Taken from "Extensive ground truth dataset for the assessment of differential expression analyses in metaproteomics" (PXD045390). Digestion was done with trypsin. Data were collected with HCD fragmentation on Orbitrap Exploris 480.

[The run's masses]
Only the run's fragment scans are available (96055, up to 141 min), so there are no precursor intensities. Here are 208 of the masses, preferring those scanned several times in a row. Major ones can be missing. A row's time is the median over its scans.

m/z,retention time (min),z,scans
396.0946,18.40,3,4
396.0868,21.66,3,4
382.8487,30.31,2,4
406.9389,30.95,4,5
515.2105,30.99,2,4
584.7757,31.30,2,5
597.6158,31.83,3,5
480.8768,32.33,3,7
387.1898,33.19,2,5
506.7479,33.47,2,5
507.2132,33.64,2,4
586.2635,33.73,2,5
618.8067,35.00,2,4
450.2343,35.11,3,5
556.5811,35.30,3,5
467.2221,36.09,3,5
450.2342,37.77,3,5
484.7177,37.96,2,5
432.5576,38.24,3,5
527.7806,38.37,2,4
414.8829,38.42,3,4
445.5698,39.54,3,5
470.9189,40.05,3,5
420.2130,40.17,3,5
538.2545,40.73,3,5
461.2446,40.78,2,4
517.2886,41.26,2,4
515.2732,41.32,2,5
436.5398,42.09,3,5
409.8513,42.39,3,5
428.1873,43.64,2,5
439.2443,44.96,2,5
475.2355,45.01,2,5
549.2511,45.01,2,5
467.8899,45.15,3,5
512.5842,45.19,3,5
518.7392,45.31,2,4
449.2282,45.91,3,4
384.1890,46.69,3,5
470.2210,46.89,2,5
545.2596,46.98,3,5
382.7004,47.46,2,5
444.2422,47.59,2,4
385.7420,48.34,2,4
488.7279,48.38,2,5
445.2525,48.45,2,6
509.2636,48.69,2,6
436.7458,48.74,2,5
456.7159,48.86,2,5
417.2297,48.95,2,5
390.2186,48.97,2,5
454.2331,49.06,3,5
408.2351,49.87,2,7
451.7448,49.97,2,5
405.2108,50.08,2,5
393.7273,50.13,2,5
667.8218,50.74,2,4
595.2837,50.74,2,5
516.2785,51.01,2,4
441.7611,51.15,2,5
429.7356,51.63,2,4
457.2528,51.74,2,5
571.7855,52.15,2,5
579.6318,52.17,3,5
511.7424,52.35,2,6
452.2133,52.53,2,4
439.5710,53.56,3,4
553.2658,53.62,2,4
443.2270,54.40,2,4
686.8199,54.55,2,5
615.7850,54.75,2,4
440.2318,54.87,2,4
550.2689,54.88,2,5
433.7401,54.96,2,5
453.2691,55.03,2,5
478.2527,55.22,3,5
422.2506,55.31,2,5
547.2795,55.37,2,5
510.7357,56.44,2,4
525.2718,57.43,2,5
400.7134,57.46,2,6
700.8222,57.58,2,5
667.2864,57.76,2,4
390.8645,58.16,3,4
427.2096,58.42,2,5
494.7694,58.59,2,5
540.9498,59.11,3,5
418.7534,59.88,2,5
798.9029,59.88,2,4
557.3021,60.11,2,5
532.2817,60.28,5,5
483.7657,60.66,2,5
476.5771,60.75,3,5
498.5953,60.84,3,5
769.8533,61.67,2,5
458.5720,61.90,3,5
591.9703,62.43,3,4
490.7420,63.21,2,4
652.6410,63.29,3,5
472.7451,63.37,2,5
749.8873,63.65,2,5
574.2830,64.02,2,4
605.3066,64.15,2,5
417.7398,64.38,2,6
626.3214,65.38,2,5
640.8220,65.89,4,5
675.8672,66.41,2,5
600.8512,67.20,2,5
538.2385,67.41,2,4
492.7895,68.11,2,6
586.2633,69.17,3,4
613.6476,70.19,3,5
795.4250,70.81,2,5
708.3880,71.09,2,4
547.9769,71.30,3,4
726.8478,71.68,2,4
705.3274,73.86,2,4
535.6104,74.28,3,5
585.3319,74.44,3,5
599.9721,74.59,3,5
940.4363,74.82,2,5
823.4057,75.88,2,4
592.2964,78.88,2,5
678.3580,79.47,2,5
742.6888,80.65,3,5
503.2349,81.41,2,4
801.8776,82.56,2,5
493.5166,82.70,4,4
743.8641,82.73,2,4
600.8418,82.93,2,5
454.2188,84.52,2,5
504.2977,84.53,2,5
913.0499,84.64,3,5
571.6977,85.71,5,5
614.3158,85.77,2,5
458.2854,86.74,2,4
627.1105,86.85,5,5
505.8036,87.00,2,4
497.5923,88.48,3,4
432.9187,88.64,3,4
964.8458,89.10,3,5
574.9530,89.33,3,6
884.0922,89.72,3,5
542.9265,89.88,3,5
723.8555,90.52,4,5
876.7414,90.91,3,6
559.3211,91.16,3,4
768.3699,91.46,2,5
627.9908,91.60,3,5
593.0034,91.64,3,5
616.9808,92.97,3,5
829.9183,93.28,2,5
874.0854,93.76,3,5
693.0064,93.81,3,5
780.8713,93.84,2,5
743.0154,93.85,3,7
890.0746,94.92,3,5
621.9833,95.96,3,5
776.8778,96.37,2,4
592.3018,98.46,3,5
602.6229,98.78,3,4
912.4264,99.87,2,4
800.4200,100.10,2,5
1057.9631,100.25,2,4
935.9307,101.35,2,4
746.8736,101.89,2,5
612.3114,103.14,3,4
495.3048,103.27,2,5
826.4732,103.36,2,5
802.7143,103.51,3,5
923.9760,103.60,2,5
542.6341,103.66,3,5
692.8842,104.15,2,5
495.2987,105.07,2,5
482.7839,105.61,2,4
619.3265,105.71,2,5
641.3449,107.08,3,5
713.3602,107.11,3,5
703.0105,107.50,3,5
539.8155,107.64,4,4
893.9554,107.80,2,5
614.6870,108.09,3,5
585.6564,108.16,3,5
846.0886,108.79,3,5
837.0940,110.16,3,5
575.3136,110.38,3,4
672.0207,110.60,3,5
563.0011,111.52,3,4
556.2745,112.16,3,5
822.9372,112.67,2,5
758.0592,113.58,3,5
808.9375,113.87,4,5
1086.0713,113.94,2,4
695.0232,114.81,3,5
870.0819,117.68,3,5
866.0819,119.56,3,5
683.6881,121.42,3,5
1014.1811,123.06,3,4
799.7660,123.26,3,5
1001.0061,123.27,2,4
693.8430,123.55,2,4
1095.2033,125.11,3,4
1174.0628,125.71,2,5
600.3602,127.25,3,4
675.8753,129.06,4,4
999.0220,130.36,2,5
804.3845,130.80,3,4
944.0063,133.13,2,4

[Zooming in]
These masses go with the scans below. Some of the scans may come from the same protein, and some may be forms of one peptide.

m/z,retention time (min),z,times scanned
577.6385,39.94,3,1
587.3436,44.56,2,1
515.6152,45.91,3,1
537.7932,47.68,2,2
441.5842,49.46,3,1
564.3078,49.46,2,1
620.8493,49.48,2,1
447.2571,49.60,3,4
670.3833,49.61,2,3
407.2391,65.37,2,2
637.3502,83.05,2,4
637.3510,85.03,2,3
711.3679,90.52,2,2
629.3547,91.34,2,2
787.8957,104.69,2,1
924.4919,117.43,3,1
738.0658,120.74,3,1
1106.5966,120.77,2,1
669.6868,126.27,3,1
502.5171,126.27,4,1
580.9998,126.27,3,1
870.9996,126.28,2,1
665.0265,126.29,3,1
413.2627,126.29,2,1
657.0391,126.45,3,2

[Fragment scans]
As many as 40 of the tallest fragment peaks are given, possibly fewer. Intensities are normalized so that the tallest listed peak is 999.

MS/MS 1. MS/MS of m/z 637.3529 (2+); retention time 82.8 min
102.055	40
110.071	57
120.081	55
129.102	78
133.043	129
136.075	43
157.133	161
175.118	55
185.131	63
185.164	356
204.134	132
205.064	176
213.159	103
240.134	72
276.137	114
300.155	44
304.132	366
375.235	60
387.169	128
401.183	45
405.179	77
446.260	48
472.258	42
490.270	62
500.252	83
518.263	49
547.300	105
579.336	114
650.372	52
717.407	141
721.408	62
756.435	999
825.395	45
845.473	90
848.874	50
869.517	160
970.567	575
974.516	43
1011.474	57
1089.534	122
Ions assigned:
y1	175.118
internal VL-CO	185.164
b2	205.064
internal VL	213.159
b3-CH4SO	240.134
a3	276.137
b3	304.132
y3	375.235
b4-H2O	387.169
b4	405.179
a5	490.270
b5-H2O	500.252
b5	518.263
y7	756.435
y8	869.517
y9	970.567
Putative peptide: M(ox)GVTLPQGVLSR (almost certain, 99%)
Protein: Conserved hypothetical exported protein (RL4521, Q1MAN3, Rhizobium johnstonii)

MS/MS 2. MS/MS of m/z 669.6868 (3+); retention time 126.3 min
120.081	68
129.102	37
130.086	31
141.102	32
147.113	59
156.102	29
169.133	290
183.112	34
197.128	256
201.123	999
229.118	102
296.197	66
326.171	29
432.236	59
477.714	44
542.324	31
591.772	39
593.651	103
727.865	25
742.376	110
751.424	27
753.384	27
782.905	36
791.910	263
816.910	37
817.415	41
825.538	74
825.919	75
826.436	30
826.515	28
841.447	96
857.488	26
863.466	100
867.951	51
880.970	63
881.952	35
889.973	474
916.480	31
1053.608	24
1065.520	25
Ions assigned: nothing assigned
Putative peptide: unassigned

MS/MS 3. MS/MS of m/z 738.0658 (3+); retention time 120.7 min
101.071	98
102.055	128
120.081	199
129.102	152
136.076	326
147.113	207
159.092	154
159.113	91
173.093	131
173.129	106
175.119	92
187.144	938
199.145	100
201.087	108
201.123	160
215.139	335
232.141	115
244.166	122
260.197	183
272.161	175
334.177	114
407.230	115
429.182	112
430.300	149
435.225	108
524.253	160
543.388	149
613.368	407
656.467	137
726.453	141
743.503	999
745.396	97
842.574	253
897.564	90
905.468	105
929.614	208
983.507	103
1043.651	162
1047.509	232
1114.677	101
Ions assigned:
imm(E)	102.055
y1-H2O	129.102
imm(Y)	136.076
y1	147.113
internal EA-CO	173.093
internal SL-CO	173.129
a2	187.144
internal EA	201.087
internal SL	201.123
b2	215.139
a3	244.166
y2	260.197
b3	272.161
internal IGY	334.177
a4	407.230
y4	430.300
b4	435.225
y5	543.388
y12-H2O++	613.368
y6	656.467
y7	743.503
y8	842.574
y9	929.614
y10	1043.651
y11	1114.677
Putative peptide: TIGYLYNSGEANSVSLLAVLK (almost certain, 99%)
Protein: Conserved hypothetical exported protein (RL4521, Q1MAN3, Rhizobium johnstonii)

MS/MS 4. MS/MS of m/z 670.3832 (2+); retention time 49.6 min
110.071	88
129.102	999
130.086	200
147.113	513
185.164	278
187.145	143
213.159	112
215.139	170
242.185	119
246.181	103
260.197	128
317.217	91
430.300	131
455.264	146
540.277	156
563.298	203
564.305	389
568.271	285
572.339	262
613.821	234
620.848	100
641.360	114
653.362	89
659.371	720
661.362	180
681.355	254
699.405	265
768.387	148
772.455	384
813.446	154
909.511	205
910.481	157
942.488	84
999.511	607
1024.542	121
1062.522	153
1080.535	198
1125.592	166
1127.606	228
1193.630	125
Ions assigned:
y1-H2O	129.102
y1-NH3	130.086
y1	147.113
a2	185.164
b2	213.159
y2	246.181
y3	317.217
y4	430.300
y11++	564.305
y12++	620.848
b6	641.360
y7	699.405
y8	813.446
y9	942.488
y10	999.511
y11	1127.606
Putative peptide: VLKGENPGDIAVK (almost certain, 99%)
Protein: Conserved hypothetical exported protein (RL4521, Q1MAN3, Rhizobium johnstonii)

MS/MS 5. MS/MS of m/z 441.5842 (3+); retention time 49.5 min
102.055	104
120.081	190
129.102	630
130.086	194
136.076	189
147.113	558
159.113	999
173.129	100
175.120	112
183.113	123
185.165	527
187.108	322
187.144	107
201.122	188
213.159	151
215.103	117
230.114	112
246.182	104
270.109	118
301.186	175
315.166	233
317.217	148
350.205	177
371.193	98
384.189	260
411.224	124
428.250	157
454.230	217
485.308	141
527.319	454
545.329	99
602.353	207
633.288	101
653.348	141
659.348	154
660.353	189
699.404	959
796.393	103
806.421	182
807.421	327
Compared with scan 4, the neutral mass is about 17.02 Da lighter. Shared peaks include that scan's b2, y1, y2, y3 and y7.
Ions assigned:
imm(E)	102.055
y1-H2O	129.102
y1-NH3	130.086
y1	147.113
y3++	159.113
a2	185.165
b2	213.159
y2	246.182
internal PGD	270.109
internal KGE	315.166
y3	317.217
y7++	350.205
internal LKGE	428.250
y9-H2O++	454.230
b5	527.319
y5	545.329
y6	602.353
y7	699.404
Putative peptide: VLKGEN(-nh3)PGDIAVK (more likely than not, 75%)
Protein: Conserved hypothetical exported protein (RL4521, Q1MAN3, Rhizobium johnstonii), if the peptide is right

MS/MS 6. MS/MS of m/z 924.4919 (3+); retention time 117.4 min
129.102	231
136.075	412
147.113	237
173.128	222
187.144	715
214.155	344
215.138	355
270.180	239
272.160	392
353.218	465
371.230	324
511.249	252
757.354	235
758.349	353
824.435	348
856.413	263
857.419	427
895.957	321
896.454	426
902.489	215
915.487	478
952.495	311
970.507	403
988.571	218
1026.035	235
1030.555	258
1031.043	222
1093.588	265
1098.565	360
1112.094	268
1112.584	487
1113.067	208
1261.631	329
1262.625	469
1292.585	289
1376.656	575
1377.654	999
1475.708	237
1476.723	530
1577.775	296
Ions assigned:
y1-H2O	129.102
imm(Y)	136.075
y1	147.113
a2	187.144
b2	215.138
b3	272.160
y9	988.571
y20++	1030.555
y21++	1112.094
b21++	1112.584
Putative peptide: TIGYLYNSGEANSVSLLTVLKAEAEK selected as M+1 (about even, 50%) or TIGYLYNSGEANSVSLLAVLKTEAEK selected as M+1 (less likely, 35%)
Different peptides fit this precursor.

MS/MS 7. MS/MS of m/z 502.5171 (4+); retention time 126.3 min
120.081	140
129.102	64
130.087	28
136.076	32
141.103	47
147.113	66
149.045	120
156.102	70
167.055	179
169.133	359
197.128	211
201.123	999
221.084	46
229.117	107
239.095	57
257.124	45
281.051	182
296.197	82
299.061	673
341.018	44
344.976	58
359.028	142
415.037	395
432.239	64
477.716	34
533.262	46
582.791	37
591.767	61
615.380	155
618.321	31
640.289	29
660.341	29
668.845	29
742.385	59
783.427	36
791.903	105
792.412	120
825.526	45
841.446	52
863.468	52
Ions assigned:
imm(F)	120.081
y1-H2O	129.102
y1-NH3	130.087
y1	147.113
a2	201.123
b2	229.117
internal GAQ	257.124
internal PVV	296.197
y10++	533.262
y11++	582.791
y6	615.380
y12++	618.321
y13-NH3++	660.341
y13++	668.845
y14++	742.385
y15++	791.903
y8	825.526
y16++	841.446
Putative peptide: DIPVVFTAVSDPLGAQLVK with a calcium ion in place of two protons (+37.947 Da) (unlocalised) (highly likely, 90%)
Protein: Conserved hypothetical exported protein (RL4521, Q1MAN3, Rhizobium johnstonii)

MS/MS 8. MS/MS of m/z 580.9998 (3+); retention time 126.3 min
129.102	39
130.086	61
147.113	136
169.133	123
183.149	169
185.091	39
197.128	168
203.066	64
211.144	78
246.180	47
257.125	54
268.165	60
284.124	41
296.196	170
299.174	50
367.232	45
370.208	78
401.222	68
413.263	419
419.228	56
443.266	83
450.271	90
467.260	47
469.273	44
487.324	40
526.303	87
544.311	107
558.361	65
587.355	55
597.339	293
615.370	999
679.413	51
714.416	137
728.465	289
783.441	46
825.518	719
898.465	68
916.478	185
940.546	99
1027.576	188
Ions assigned:
y1-H2O	129.102
y1-NH3	130.086
y1	147.113
a2	169.133
internal PL-CO	183.149
b2	197.128
internal SD	203.066
internal PL	211.144
y2	246.180
internal GAQ	257.125
internal PLG	268.165
b3	296.196
internal LGAQ	370.208
y8++	413.263
internal VFTA	419.228
b4	443.266
internal PLGAQ	467.260
y4	487.324
b5-H2O	526.303
b5	544.311
y5	558.361
b6-H2O	597.339
b7	714.416
y7	728.465
b8-H2O	783.441
y8	825.518
b9-H2O	898.465
b9	916.478
y9	940.546
y10	1027.576
Putative peptide: PVVFTAVSDPLGAQLVK (almost certain, 99%)
Protein: Conserved hypothetical exported protein (RL4521, Q1MAN3, Rhizobium johnstonii)

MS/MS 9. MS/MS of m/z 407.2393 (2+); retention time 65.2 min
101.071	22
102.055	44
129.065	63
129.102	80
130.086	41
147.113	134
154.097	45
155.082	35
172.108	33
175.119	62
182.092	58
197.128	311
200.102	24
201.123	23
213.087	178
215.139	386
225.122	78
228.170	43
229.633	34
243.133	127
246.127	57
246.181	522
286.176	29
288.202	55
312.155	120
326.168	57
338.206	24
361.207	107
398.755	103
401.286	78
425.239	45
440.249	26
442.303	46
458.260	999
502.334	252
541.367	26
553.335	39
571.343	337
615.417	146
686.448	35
Ions assigned:
a1	102.055
y1-H2O	129.102
y1-NH3	130.086
y1	147.113
internal PD	213.087
a2	215.139
b2-H2O	225.122
y2-H2O	228.170
y4++	229.633
b2	243.133
y2	246.181
y5++	286.176
internal PDV	312.155
internal LPD	326.168
b3-H2O	338.206
y3	361.207
internal LPDV	425.239
y4-H2O	440.249
y4	458.260
y5-H2O	553.335
y5	571.343
Putative peptide: EILPDVK (almost certain, 98%)
Protein: Conserved hypothetical exported protein (RL4521, Q1MAN3, Rhizobium johnstonii)

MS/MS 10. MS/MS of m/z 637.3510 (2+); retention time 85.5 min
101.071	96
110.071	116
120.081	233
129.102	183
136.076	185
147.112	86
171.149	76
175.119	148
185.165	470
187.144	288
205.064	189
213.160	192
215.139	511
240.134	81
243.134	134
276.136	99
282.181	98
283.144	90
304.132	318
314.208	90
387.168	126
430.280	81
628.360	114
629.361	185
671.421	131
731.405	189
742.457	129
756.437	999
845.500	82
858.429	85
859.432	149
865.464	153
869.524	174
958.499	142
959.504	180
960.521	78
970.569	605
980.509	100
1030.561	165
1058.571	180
The same precursor as scan 1, but 3 min later. The peaks in common include that scan's b2, b3, y1, y7, y8 and y9.
Ions assigned:
imm(Q)	101.071
y1	175.119
b2	205.064
b3-CH4SO	240.134
a3	276.136
b3	304.132
internal VTL	314.208
b4-H2O	387.168
y7	756.437
y8	869.524
y9	970.569
Putative peptide: M(ox)GVTLPQGVLSR (highly likely, 90%)
Protein: Conserved hypothetical exported protein (RL4521, Q1MAN3, Rhizobium johnstonii)

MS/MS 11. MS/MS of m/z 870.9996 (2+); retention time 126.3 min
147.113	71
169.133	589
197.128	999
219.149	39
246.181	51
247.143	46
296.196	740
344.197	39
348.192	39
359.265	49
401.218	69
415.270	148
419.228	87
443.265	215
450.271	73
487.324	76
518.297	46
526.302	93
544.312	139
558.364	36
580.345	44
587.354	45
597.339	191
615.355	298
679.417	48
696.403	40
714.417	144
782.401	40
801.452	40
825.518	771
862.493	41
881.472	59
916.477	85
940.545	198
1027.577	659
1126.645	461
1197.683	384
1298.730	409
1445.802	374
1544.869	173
Same neutral mass as scan 8, in a different charge state and at about the same time. The peaks in common include scan 8's b9, y1, y2, y4, y5, y8, y9 and y10.
Ions assigned:
y1	147.113
a2	169.133
b2	197.128
internal VF-CO	219.149
y2	246.181
internal VF	247.143
b3	296.196
internal VFT	348.192
y3	359.265
a4	415.270
internal VFTA	419.228
b4	443.265
y4	487.324
b5-H2O	526.302
b5	544.312
y5	558.364
internal PLGAQL	580.345
a6	587.354
b6-H2O	597.339
b6	615.355
b7-H2O	696.403
b7	714.417
b8	801.452
y8	825.518
b9	916.477
y9	940.545
y10	1027.577
y11	1126.645
y12	1197.683
y13	1298.730
y14	1445.802
y15	1544.869
Putative peptide: PVVFTAVSDPLGAQLVK (almost certain, 99%)
Protein: Conserved hypothetical exported protein (RL4521, Q1MAN3, Rhizobium johnstonii)

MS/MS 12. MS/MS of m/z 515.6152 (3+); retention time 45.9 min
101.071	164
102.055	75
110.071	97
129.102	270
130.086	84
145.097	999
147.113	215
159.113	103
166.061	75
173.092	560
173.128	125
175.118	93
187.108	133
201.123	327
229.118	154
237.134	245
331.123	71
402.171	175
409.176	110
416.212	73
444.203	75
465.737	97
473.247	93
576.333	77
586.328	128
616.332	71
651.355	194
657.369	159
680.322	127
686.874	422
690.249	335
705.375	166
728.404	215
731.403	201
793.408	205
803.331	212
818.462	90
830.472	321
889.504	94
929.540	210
Ions assigned:
imm(E)	102.055
y1-H2O	129.102
y1-NH3	130.086
a2	145.097
y1	147.113
b2	173.092
internal DL-CO	201.123
internal DL	229.118
internal AGSD	331.123
y13++	651.355
y14++	686.874
y7	731.403
y8	830.472
y9	929.540
Putative peptide: TAAGSDLVVNKAAAEK (highly likely, 90%)
Protein: Conserved hypothetical exported protein (RL4521, Q1MAN3, Rhizobium johnstonii)

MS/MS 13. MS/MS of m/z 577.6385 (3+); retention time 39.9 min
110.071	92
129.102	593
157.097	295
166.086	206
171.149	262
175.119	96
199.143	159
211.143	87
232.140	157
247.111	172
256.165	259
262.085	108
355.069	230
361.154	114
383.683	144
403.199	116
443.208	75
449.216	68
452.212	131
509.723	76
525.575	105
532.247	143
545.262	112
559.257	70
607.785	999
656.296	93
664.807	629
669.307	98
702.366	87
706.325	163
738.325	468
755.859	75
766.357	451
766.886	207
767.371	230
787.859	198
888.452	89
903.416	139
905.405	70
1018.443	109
Ions assigned:
a2	171.149
y1	175.119
b2	199.143
y14++	702.366
y15++	766.886
y9	888.452
Putative peptide: VVESAATK(cam)SAEVQGAAR (less likely, 35%)
Protein: Conserved hypothetical exported protein (RL4521, Q1MAN3, Rhizobium johnstonii), if the peptide is right

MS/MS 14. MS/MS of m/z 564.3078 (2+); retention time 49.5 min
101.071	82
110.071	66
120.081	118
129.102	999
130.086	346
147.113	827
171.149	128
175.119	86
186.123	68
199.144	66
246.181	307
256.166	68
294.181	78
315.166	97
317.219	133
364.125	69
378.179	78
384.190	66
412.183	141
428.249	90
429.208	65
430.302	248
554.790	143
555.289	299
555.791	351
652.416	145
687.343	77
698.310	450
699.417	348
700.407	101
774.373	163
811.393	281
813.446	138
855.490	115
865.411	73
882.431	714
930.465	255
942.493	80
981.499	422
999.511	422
Relative to scan 4, this peptide measures about 212.15 Da lighter. Recurring here: scan 4's y1, y2, y3, y4, y8, y9 and y10. Shifted by that mass: that scan's b6 to 429.208 (b4 here).
Ions assigned:
y1-H2O	129.102
y1-NH3	130.086
y1	147.113
b2	186.123
y2	246.181
b3	315.166
y3	317.219
b4-NH3	412.183
b4	429.208
y4	430.302
prec-NH3++	555.791
b7	698.310
b8	811.393
y8	813.446
b9-NH3	865.411
b9	882.431
y9	942.493
b10	981.499
y10	999.511
Putative peptide: KGENPGDIAVK (almost certain, 99%)
Protein: Conserved hypothetical exported protein (RL4521, Q1MAN3, Rhizobium johnstonii)

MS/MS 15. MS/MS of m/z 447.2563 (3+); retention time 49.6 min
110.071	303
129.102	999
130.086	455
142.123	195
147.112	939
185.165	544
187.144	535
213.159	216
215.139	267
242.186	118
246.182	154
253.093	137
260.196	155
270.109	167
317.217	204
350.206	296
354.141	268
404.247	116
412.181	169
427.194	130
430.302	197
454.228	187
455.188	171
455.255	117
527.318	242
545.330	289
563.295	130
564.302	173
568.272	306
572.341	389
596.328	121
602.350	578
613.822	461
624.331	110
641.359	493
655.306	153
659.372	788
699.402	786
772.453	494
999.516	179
The same neutral mass as scan 4, in a different charge state and at about the same time. Recurring here: scan 4's b6, y1, y2, y3, y4, y7, y10 and y11++.
Ions assigned:
y1-H2O	129.102
y1-NH3	130.086
y1	147.112
a2	185.165
b2	213.159
internal LK	242.186
y2	246.182
internal PGD	270.109
y3	317.217
y7++	350.206
y4	430.302
internal PGDIA	454.228
b5	527.318
y5	545.330
y11++	564.302
y6	602.350
b6-NH3	624.331
b6	641.359
y7	699.402
y10	999.516
Putative peptide: VLKGENPGDIAVK (almost certain, 99%)
Protein: Conserved hypothetical exported protein (RL4521, Q1MAN3, Rhizobium johnstonii)

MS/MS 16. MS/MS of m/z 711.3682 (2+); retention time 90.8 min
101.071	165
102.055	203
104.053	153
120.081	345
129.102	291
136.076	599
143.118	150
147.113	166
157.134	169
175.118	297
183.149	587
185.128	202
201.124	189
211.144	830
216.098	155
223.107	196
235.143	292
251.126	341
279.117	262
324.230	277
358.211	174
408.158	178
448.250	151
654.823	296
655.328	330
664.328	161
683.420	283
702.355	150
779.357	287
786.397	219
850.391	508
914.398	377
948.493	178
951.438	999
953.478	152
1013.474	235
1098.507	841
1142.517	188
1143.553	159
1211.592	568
Ions assigned:
imm(F)	120.081
y1	175.118
a2	183.149
b2	211.144
b3	324.230
internal PLF	358.211
y4	448.250
y12++	654.823
y12++ isotope	655.328
y6	664.328
prec-H2O++	702.355
y7	779.357
y8	850.391
y9	951.438
y10	1098.507
y11	1211.592
Putative peptide: LPLFTADTDSVSR (almost certain, 99%)
Protein: Conserved hypothetical exported protein (RL4521, Q1MAN3, Rhizobium johnstonii)

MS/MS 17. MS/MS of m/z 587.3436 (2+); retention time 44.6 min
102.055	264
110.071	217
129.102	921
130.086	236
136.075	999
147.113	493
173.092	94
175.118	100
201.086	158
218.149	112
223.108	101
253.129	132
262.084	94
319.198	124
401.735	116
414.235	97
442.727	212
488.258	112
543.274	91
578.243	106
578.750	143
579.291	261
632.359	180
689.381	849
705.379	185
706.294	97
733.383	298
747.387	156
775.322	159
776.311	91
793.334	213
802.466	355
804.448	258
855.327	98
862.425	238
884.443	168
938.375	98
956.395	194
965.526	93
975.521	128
Ions assigned:
imm(E)	102.055
y1-H2O	129.102
y1-NH3	130.086
y1	147.113
y3	319.198
y7	705.379
y8	804.448
Putative peptide: AGLKVVESAATK (highly likely, 90%)
Protein: Conserved hypothetical exported protein (RL4521, Q1MAN3, Rhizobium johnstonii)
Another precursor seems to contribute: M(ox)KETAESYLGEKVEK (3+, m/z 586.62): y5 632.359, y6 689.381, b7 793.334, y7 802.466, y8 965.526

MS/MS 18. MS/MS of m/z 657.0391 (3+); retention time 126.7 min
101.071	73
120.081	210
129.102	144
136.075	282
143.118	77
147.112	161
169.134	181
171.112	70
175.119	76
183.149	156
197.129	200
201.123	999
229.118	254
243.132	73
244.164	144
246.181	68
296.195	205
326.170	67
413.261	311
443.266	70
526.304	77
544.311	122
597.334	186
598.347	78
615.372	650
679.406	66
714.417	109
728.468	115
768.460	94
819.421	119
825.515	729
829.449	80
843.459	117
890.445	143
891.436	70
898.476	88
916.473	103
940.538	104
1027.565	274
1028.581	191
Relative to scan 7, the neutral mass is about 37.94 Da lighter. Recurring here: that scan's b2, y1, y6 and y8.
Ions assigned:
imm(Q)	101.071
imm(F)	120.081
y1-H2O	129.102
internal AV-CO	143.118
y1	147.112
internal PV-CO	169.134
internal AV	171.112
internal PV	197.129
a2	201.123
b2	229.118
y4++	244.164
y2	246.181
internal PVV	296.195
b3	326.170
y8++	413.261
internal PVVF	443.266
internal PVVFT	544.311
y6-NH3	598.347
y6	615.372
y7	728.468
y8	825.515
b8	843.459
y9	940.538
y10	1027.565
Putative peptide: DIPVVFTAVSDPLGAQLVK (almost certain, 99%)
Protein: Conserved hypothetical exported protein (RL4521, Q1MAN3, Rhizobium johnstonii)

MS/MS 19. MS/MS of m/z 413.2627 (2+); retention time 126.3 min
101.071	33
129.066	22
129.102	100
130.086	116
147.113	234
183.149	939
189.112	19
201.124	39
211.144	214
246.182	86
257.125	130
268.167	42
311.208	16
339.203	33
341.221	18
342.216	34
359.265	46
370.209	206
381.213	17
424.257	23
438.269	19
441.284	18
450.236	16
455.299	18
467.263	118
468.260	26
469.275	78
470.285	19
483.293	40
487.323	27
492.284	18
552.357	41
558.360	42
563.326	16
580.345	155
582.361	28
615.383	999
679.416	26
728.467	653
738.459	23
Relative to scan 8, this peptide measures about 915.47 Da lighter. The peaks in common include scan 8's y1, y2, y4, y5 and y7.
Ions assigned:
imm(Q)	101.071
internal GA	129.066
y1-H2O	129.102
y1-NH3	130.086
y1	147.113
a2	183.149
b2	211.144
y2	246.182
internal GAQ	257.125
b3	268.167
a4	311.208
b4	339.203
internal QLV	341.221
y3	359.265
internal LGAQ	370.209
b5-NH3	450.236
b5	467.263
y4	487.323
y5	558.360
b6-NH3	563.326
b6	580.345
y6	615.383
b7	679.416
y7	728.467
Putative peptide: PLGAQLVK (almost certain, 99%)
Protein: Conserved hypothetical exported protein (RL4521, Q1MAN3, Rhizobium johnstonii)

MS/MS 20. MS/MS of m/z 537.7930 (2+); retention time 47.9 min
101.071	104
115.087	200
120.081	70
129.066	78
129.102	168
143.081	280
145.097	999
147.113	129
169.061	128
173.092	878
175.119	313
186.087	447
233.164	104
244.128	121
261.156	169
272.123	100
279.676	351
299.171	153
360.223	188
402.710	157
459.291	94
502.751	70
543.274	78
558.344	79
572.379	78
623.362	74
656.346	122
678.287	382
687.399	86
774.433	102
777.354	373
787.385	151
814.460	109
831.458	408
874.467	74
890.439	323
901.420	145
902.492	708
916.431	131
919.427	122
Compared with scan 12, this peptide measures about 470.25 Da lighter. Recurring here: scan 12's b2 and y1. Shifted by that mass: scan 12's y7 to 261.156 (y2 here), y8 to 360.223 (y3 here), y9 to 459.291 (y4 here).
Ions assigned:
internal AG-CO	101.071
internal AA-CO	115.087
internal AG	129.066
y1-H2O	129.102
internal AA	143.081
a2	145.097
y1	147.113
b2	173.092
b3	244.128
y2	261.156
y3	360.223
y4	459.291
y5	572.379
y6	687.399
y7	774.433
y8	831.458
y9	902.492
Putative peptide: TAAGSDLVVNK (almost certain, 99%)
Protein: Conserved hypothetical exported protein (RL4521, Q1MAN3, Rhizobium johnstonii)
Another precursor seems to contribute: GQLVMDQER (2+, m/z 538.26): y1 175.119, b2 186.087, b3 299.171, y5 678.287, y6 777.354, y7 890.439

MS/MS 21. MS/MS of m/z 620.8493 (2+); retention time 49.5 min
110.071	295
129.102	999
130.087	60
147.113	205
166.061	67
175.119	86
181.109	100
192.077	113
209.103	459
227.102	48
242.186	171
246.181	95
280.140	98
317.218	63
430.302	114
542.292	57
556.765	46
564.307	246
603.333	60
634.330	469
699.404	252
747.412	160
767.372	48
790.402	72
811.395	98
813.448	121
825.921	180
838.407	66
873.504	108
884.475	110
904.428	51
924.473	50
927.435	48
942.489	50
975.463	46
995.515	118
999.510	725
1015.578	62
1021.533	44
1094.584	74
Compared with scan 15, the neutral mass is about 99.06 Da lighter. Shared peaks include scan 15's y1, y2, y3, y4, y7, y10 and y11++. Shifted by that mass: scan 15's b6 to 542.292 (b5 here).
Ions assigned:
y1-H2O	129.102
y1-NH3	130.087
y1	147.113
b2	242.186
y2	246.181
y3	317.218
y4	430.302
b5	542.292
y11++	564.307
y7	699.404
b8	811.395
y8	813.448
b9	924.473
y9	942.489
b10	995.515
y10	999.510
b11	1094.584
Putative peptide: LKGENPGDIAVK (almost certain, 99%)
Protein: Conserved hypothetical exported protein (RL4521, Q1MAN3, Rhizobium johnstonii)

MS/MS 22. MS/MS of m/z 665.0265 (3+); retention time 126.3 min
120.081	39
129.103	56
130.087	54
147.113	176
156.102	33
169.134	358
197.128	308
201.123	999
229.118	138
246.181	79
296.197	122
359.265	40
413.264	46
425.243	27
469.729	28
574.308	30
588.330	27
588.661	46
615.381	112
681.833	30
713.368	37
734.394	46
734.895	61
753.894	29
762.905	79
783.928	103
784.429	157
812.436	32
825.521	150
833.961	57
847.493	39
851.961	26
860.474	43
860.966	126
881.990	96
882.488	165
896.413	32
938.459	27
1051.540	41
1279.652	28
Ions assigned:
imm(F)	120.081
y1-H2O	129.103
y1-NH3	130.087
y1	147.113
internal PV-CO	169.134
internal PV	197.128
a2	201.123
b2	229.118
y2	246.181
internal PVV	296.197
y3	359.265
y8++	413.264
b4	425.243
y6	615.381
y8	825.521
y10	1051.540
Putative peptide: DIPVVFTAVSDPLGAQLVK + an aluminium ion in place of three protons (+23.958 Da) (site open) (about even, 40%)
Protein: Conserved hypothetical exported protein (RL4521, Q1MAN3, Rhizobium johnstonii), if the peptide is right

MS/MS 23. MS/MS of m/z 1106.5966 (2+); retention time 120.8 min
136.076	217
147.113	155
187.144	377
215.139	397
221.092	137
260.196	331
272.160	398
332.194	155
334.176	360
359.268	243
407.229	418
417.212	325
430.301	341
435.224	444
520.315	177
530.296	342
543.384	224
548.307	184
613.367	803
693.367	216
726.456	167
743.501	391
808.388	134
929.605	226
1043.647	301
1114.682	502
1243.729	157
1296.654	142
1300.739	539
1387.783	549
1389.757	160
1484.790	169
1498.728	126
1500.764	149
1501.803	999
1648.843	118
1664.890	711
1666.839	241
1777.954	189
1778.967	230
The same neutral mass as scan 3, at another charge and at about the same time. Recurring here: scan 3's y1, y2, y4, y5, y7, y9, y10 and y11.
Ions assigned:
imm(Y)	136.076
y1	147.113
a2	187.144
b2	215.139
internal GY	221.092
y2	260.196
b3	272.160
internal IGY	334.176
y3	359.268
a4	407.229
b4-H2O	417.212
y4	430.301
b4	435.224
a5	520.315
b5-H2O	530.296
y5	543.384
b5	548.307
y12-H2O++	613.367
b6-H2O	693.367
y7	743.501
b7-NH3	808.388
y9	929.605
y10	1043.647
y11	1114.682
y12	1243.729
y13	1300.739
y14	1387.783
y15-NH3	1484.790
y15	1501.803
y16	1664.890
y17	1777.954
y17 isotope	1778.967
Putative peptide: TIGYLYNSGEANSVSLLAVLK (almost certain, 99%)
Protein: Conserved hypothetical exported protein (RL4521, Q1MAN3, Rhizobium johnstonii)

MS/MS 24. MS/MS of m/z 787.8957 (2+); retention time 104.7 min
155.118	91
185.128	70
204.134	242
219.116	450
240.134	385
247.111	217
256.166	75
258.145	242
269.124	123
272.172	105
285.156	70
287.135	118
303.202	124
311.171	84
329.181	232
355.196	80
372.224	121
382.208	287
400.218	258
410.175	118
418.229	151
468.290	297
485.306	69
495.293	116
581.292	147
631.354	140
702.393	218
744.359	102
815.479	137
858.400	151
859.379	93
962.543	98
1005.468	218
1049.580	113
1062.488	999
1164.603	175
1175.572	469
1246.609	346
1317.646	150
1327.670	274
Ions assigned:
internal IA	185.128
y2	204.134
b3-H2O	240.134
internal IAA	256.166
b3	258.145
y3	303.202
b4-H2O	311.171
b4	329.181
a5	372.224
b5-H2O	382.208
b5	400.218
y4	418.229
b6-H2O	495.293
y5	581.292
y6	744.359
y7	858.400
y8	1005.468
y9	1062.488
y10	1175.572
y11	1246.609
y12	1317.646
Putative peptide: GSIAALGFNYYDVGK (almost certain, 99%)
Protein: Conserved hypothetical exported protein (RL4521, Q1MAN3, Rhizobium johnstonii)
Another precursor seems to contribute: M(ox)VYDSFIAYPVPR (2+, m/z 787.39): b2 247.111, y2 272.172, b3 410.175, y4 468.290, y5 631.354, y6 702.393, y7 815.479, y8 962.543, y9 1049.580, y10 1164.603, y11 1327.670

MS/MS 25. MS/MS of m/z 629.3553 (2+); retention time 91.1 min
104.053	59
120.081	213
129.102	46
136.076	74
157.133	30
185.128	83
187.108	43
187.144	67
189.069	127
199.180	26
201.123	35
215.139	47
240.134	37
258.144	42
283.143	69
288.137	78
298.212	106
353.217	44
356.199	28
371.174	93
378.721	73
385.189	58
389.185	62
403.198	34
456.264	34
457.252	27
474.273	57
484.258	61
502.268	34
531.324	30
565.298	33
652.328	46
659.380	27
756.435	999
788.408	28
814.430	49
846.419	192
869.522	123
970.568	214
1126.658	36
Relative to scan 10, this peptide measures about 15.99 Da lighter. Shared peaks include that scan's y7, y8 and y9. Moved by the same mass: scan 10's b2 to 189.069, b3 to 288.137.
Ions assigned:
imm(M)	104.053
internal TL-CO	187.144
b2	189.069
internal VT	201.123
internal TL	215.139
internal GVT-H2O	240.134
internal GVT	258.144
b3	288.137
b4-H2O	371.174
y7++	378.721
b4	389.185
a5	474.273
b5-H2O	484.258
b5	502.268
y5	531.324
y6	659.380
y7	756.435
y8	869.522
y9	970.568
y11	1126.658
Putative peptide: MGVTLPQGVLSR (almost certain, 99%)
Protein: Conserved hypothetical exported protein (RL4521, Q1MAN3, Rhizobium johnstonii)

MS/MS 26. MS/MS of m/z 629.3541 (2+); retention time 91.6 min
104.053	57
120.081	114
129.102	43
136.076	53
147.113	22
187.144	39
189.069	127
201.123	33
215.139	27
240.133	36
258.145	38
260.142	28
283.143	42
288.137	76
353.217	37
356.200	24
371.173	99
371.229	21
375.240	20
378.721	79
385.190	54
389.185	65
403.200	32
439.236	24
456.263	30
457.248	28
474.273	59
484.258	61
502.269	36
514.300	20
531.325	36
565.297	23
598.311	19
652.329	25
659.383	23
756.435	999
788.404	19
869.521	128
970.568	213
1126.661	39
The same precursor as scan 25 and at about the same time. Shared peaks include scan 25's b5, y5, y6, y7, y7++, y8, y9 and y11.
Ions assigned:
imm(M)	104.053
internal TL-CO	187.144
b2	189.069
internal VT	201.123
internal TL	215.139
internal GVT-H2O	240.133
internal GVT	258.145
a3	260.142
b3	288.137
b4-H2O	371.173
internal GVTL	371.229
y7++	378.721
b4	389.185
a5	474.273
b5-H2O	484.258
b5	502.269
y5-NH3	514.300
y5	531.325
y6	659.383
y7	756.435
y8	869.521
y9	970.568
y11	1126.661
Putative peptide: MGVTLPQGVLSR (almost certain, 99%)
Protein: Conserved hypothetical exported protein (RL4521, Q1MAN3, Rhizobium johnstonii)

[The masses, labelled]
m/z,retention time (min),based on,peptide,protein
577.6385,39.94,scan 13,VVESAATK(cam)SAEVQGAAR (only a guess),"Conserved hypothetical exported protein (Q1MAN3), if the peptide is right"
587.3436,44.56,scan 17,AGLKVVESAATK,Conserved hypothetical exported protein (Q1MAN3)
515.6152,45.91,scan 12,TAAGSDLVVNKAAAEK,Conserved hypothetical exported protein (Q1MAN3)
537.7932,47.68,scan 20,TAAGSDLVVNK,Conserved hypothetical exported protein (Q1MAN3)
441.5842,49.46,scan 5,VLKGEN(-nh3)PGDIAVK (uncertain),"Conserved hypothetical exported protein (Q1MAN3), if the peptide is right"
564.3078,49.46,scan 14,KGENPGDIAVK,Conserved hypothetical exported protein (Q1MAN3)
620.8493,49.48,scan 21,LKGENPGDIAVK,Conserved hypothetical exported protein (Q1MAN3)
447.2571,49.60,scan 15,VLKGENPGDIAVK,Conserved hypothetical exported protein (Q1MAN3)
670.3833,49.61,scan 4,VLKGENPGDIAVK,Conserved hypothetical exported protein (Q1MAN3)
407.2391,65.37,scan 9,EILPDVK,Conserved hypothetical exported protein (Q1MAN3)
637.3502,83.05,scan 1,M(ox)GVTLPQGVLSR,Conserved hypothetical exported protein (Q1MAN3)
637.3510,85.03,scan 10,M(ox)GVTLPQGVLSR,Conserved hypothetical exported protein (Q1MAN3)
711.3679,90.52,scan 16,LPLFTADTDSVSR,Conserved hypothetical exported protein (Q1MAN3)
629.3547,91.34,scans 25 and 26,MGVTLPQGVLSR,Conserved hypothetical exported protein (Q1MAN3)
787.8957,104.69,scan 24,GSIAALGFNYYDVGK,Conserved hypothetical exported protein (Q1MAN3)
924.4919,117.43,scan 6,TIGYLYNSGEANSVSLLTVLKAEAEK selected as M+1 (uncertain),-
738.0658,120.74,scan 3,TIGYLYNSGEANSVSLLAVLK,Conserved hypothetical exported protein (Q1MAN3)
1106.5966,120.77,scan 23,TIGYLYNSGEANSVSLLAVLK,Conserved hypothetical exported protein (Q1MAN3)
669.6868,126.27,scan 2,not assigned,-
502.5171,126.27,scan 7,DIPVVFTAVSDPLGAQLVK with a calcium ion in place of two protons (+37.947 Da); the site is not settled,Conserved hypothetical exported protein (Q1MAN3)
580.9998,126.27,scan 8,PVVFTAVSDPLGAQLVK,Conserved hypothetical exported protein (Q1MAN3)
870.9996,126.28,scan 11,PVVFTAVSDPLGAQLVK,Conserved hypothetical exported protein (Q1MAN3)
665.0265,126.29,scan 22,DIPVVFTAVSDPLGAQLVK + an aluminium ion in place of three protons (+23.958 Da) (site open) (only a guess),"Conserved hypothetical exported protein (Q1MAN3), if the peptide is right"
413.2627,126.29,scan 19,PLGAQLVK,Conserved hypothetical exported protein (Q1MAN3)
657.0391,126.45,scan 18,DIPVVFTAVSDPLGAQLVK,Conserved hypothetical exported protein (Q1MAN3)

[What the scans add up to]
- Scans 1, 3, 4, 7, 8, 9, 10, 11, 12, 14, 15, 16, 17, 18, 19, 20, 21, 23, 24, 25 and 26: 14 peptides of Conserved hypothetical exported protein (RL4521, Q1MAN3, Rhizobium johnstonii). These scans cover residues 104-122, 149-176, 182-193, 235-262 and 271-311 of its 317 residues. Scans 5, 13 and 22 may belong here too.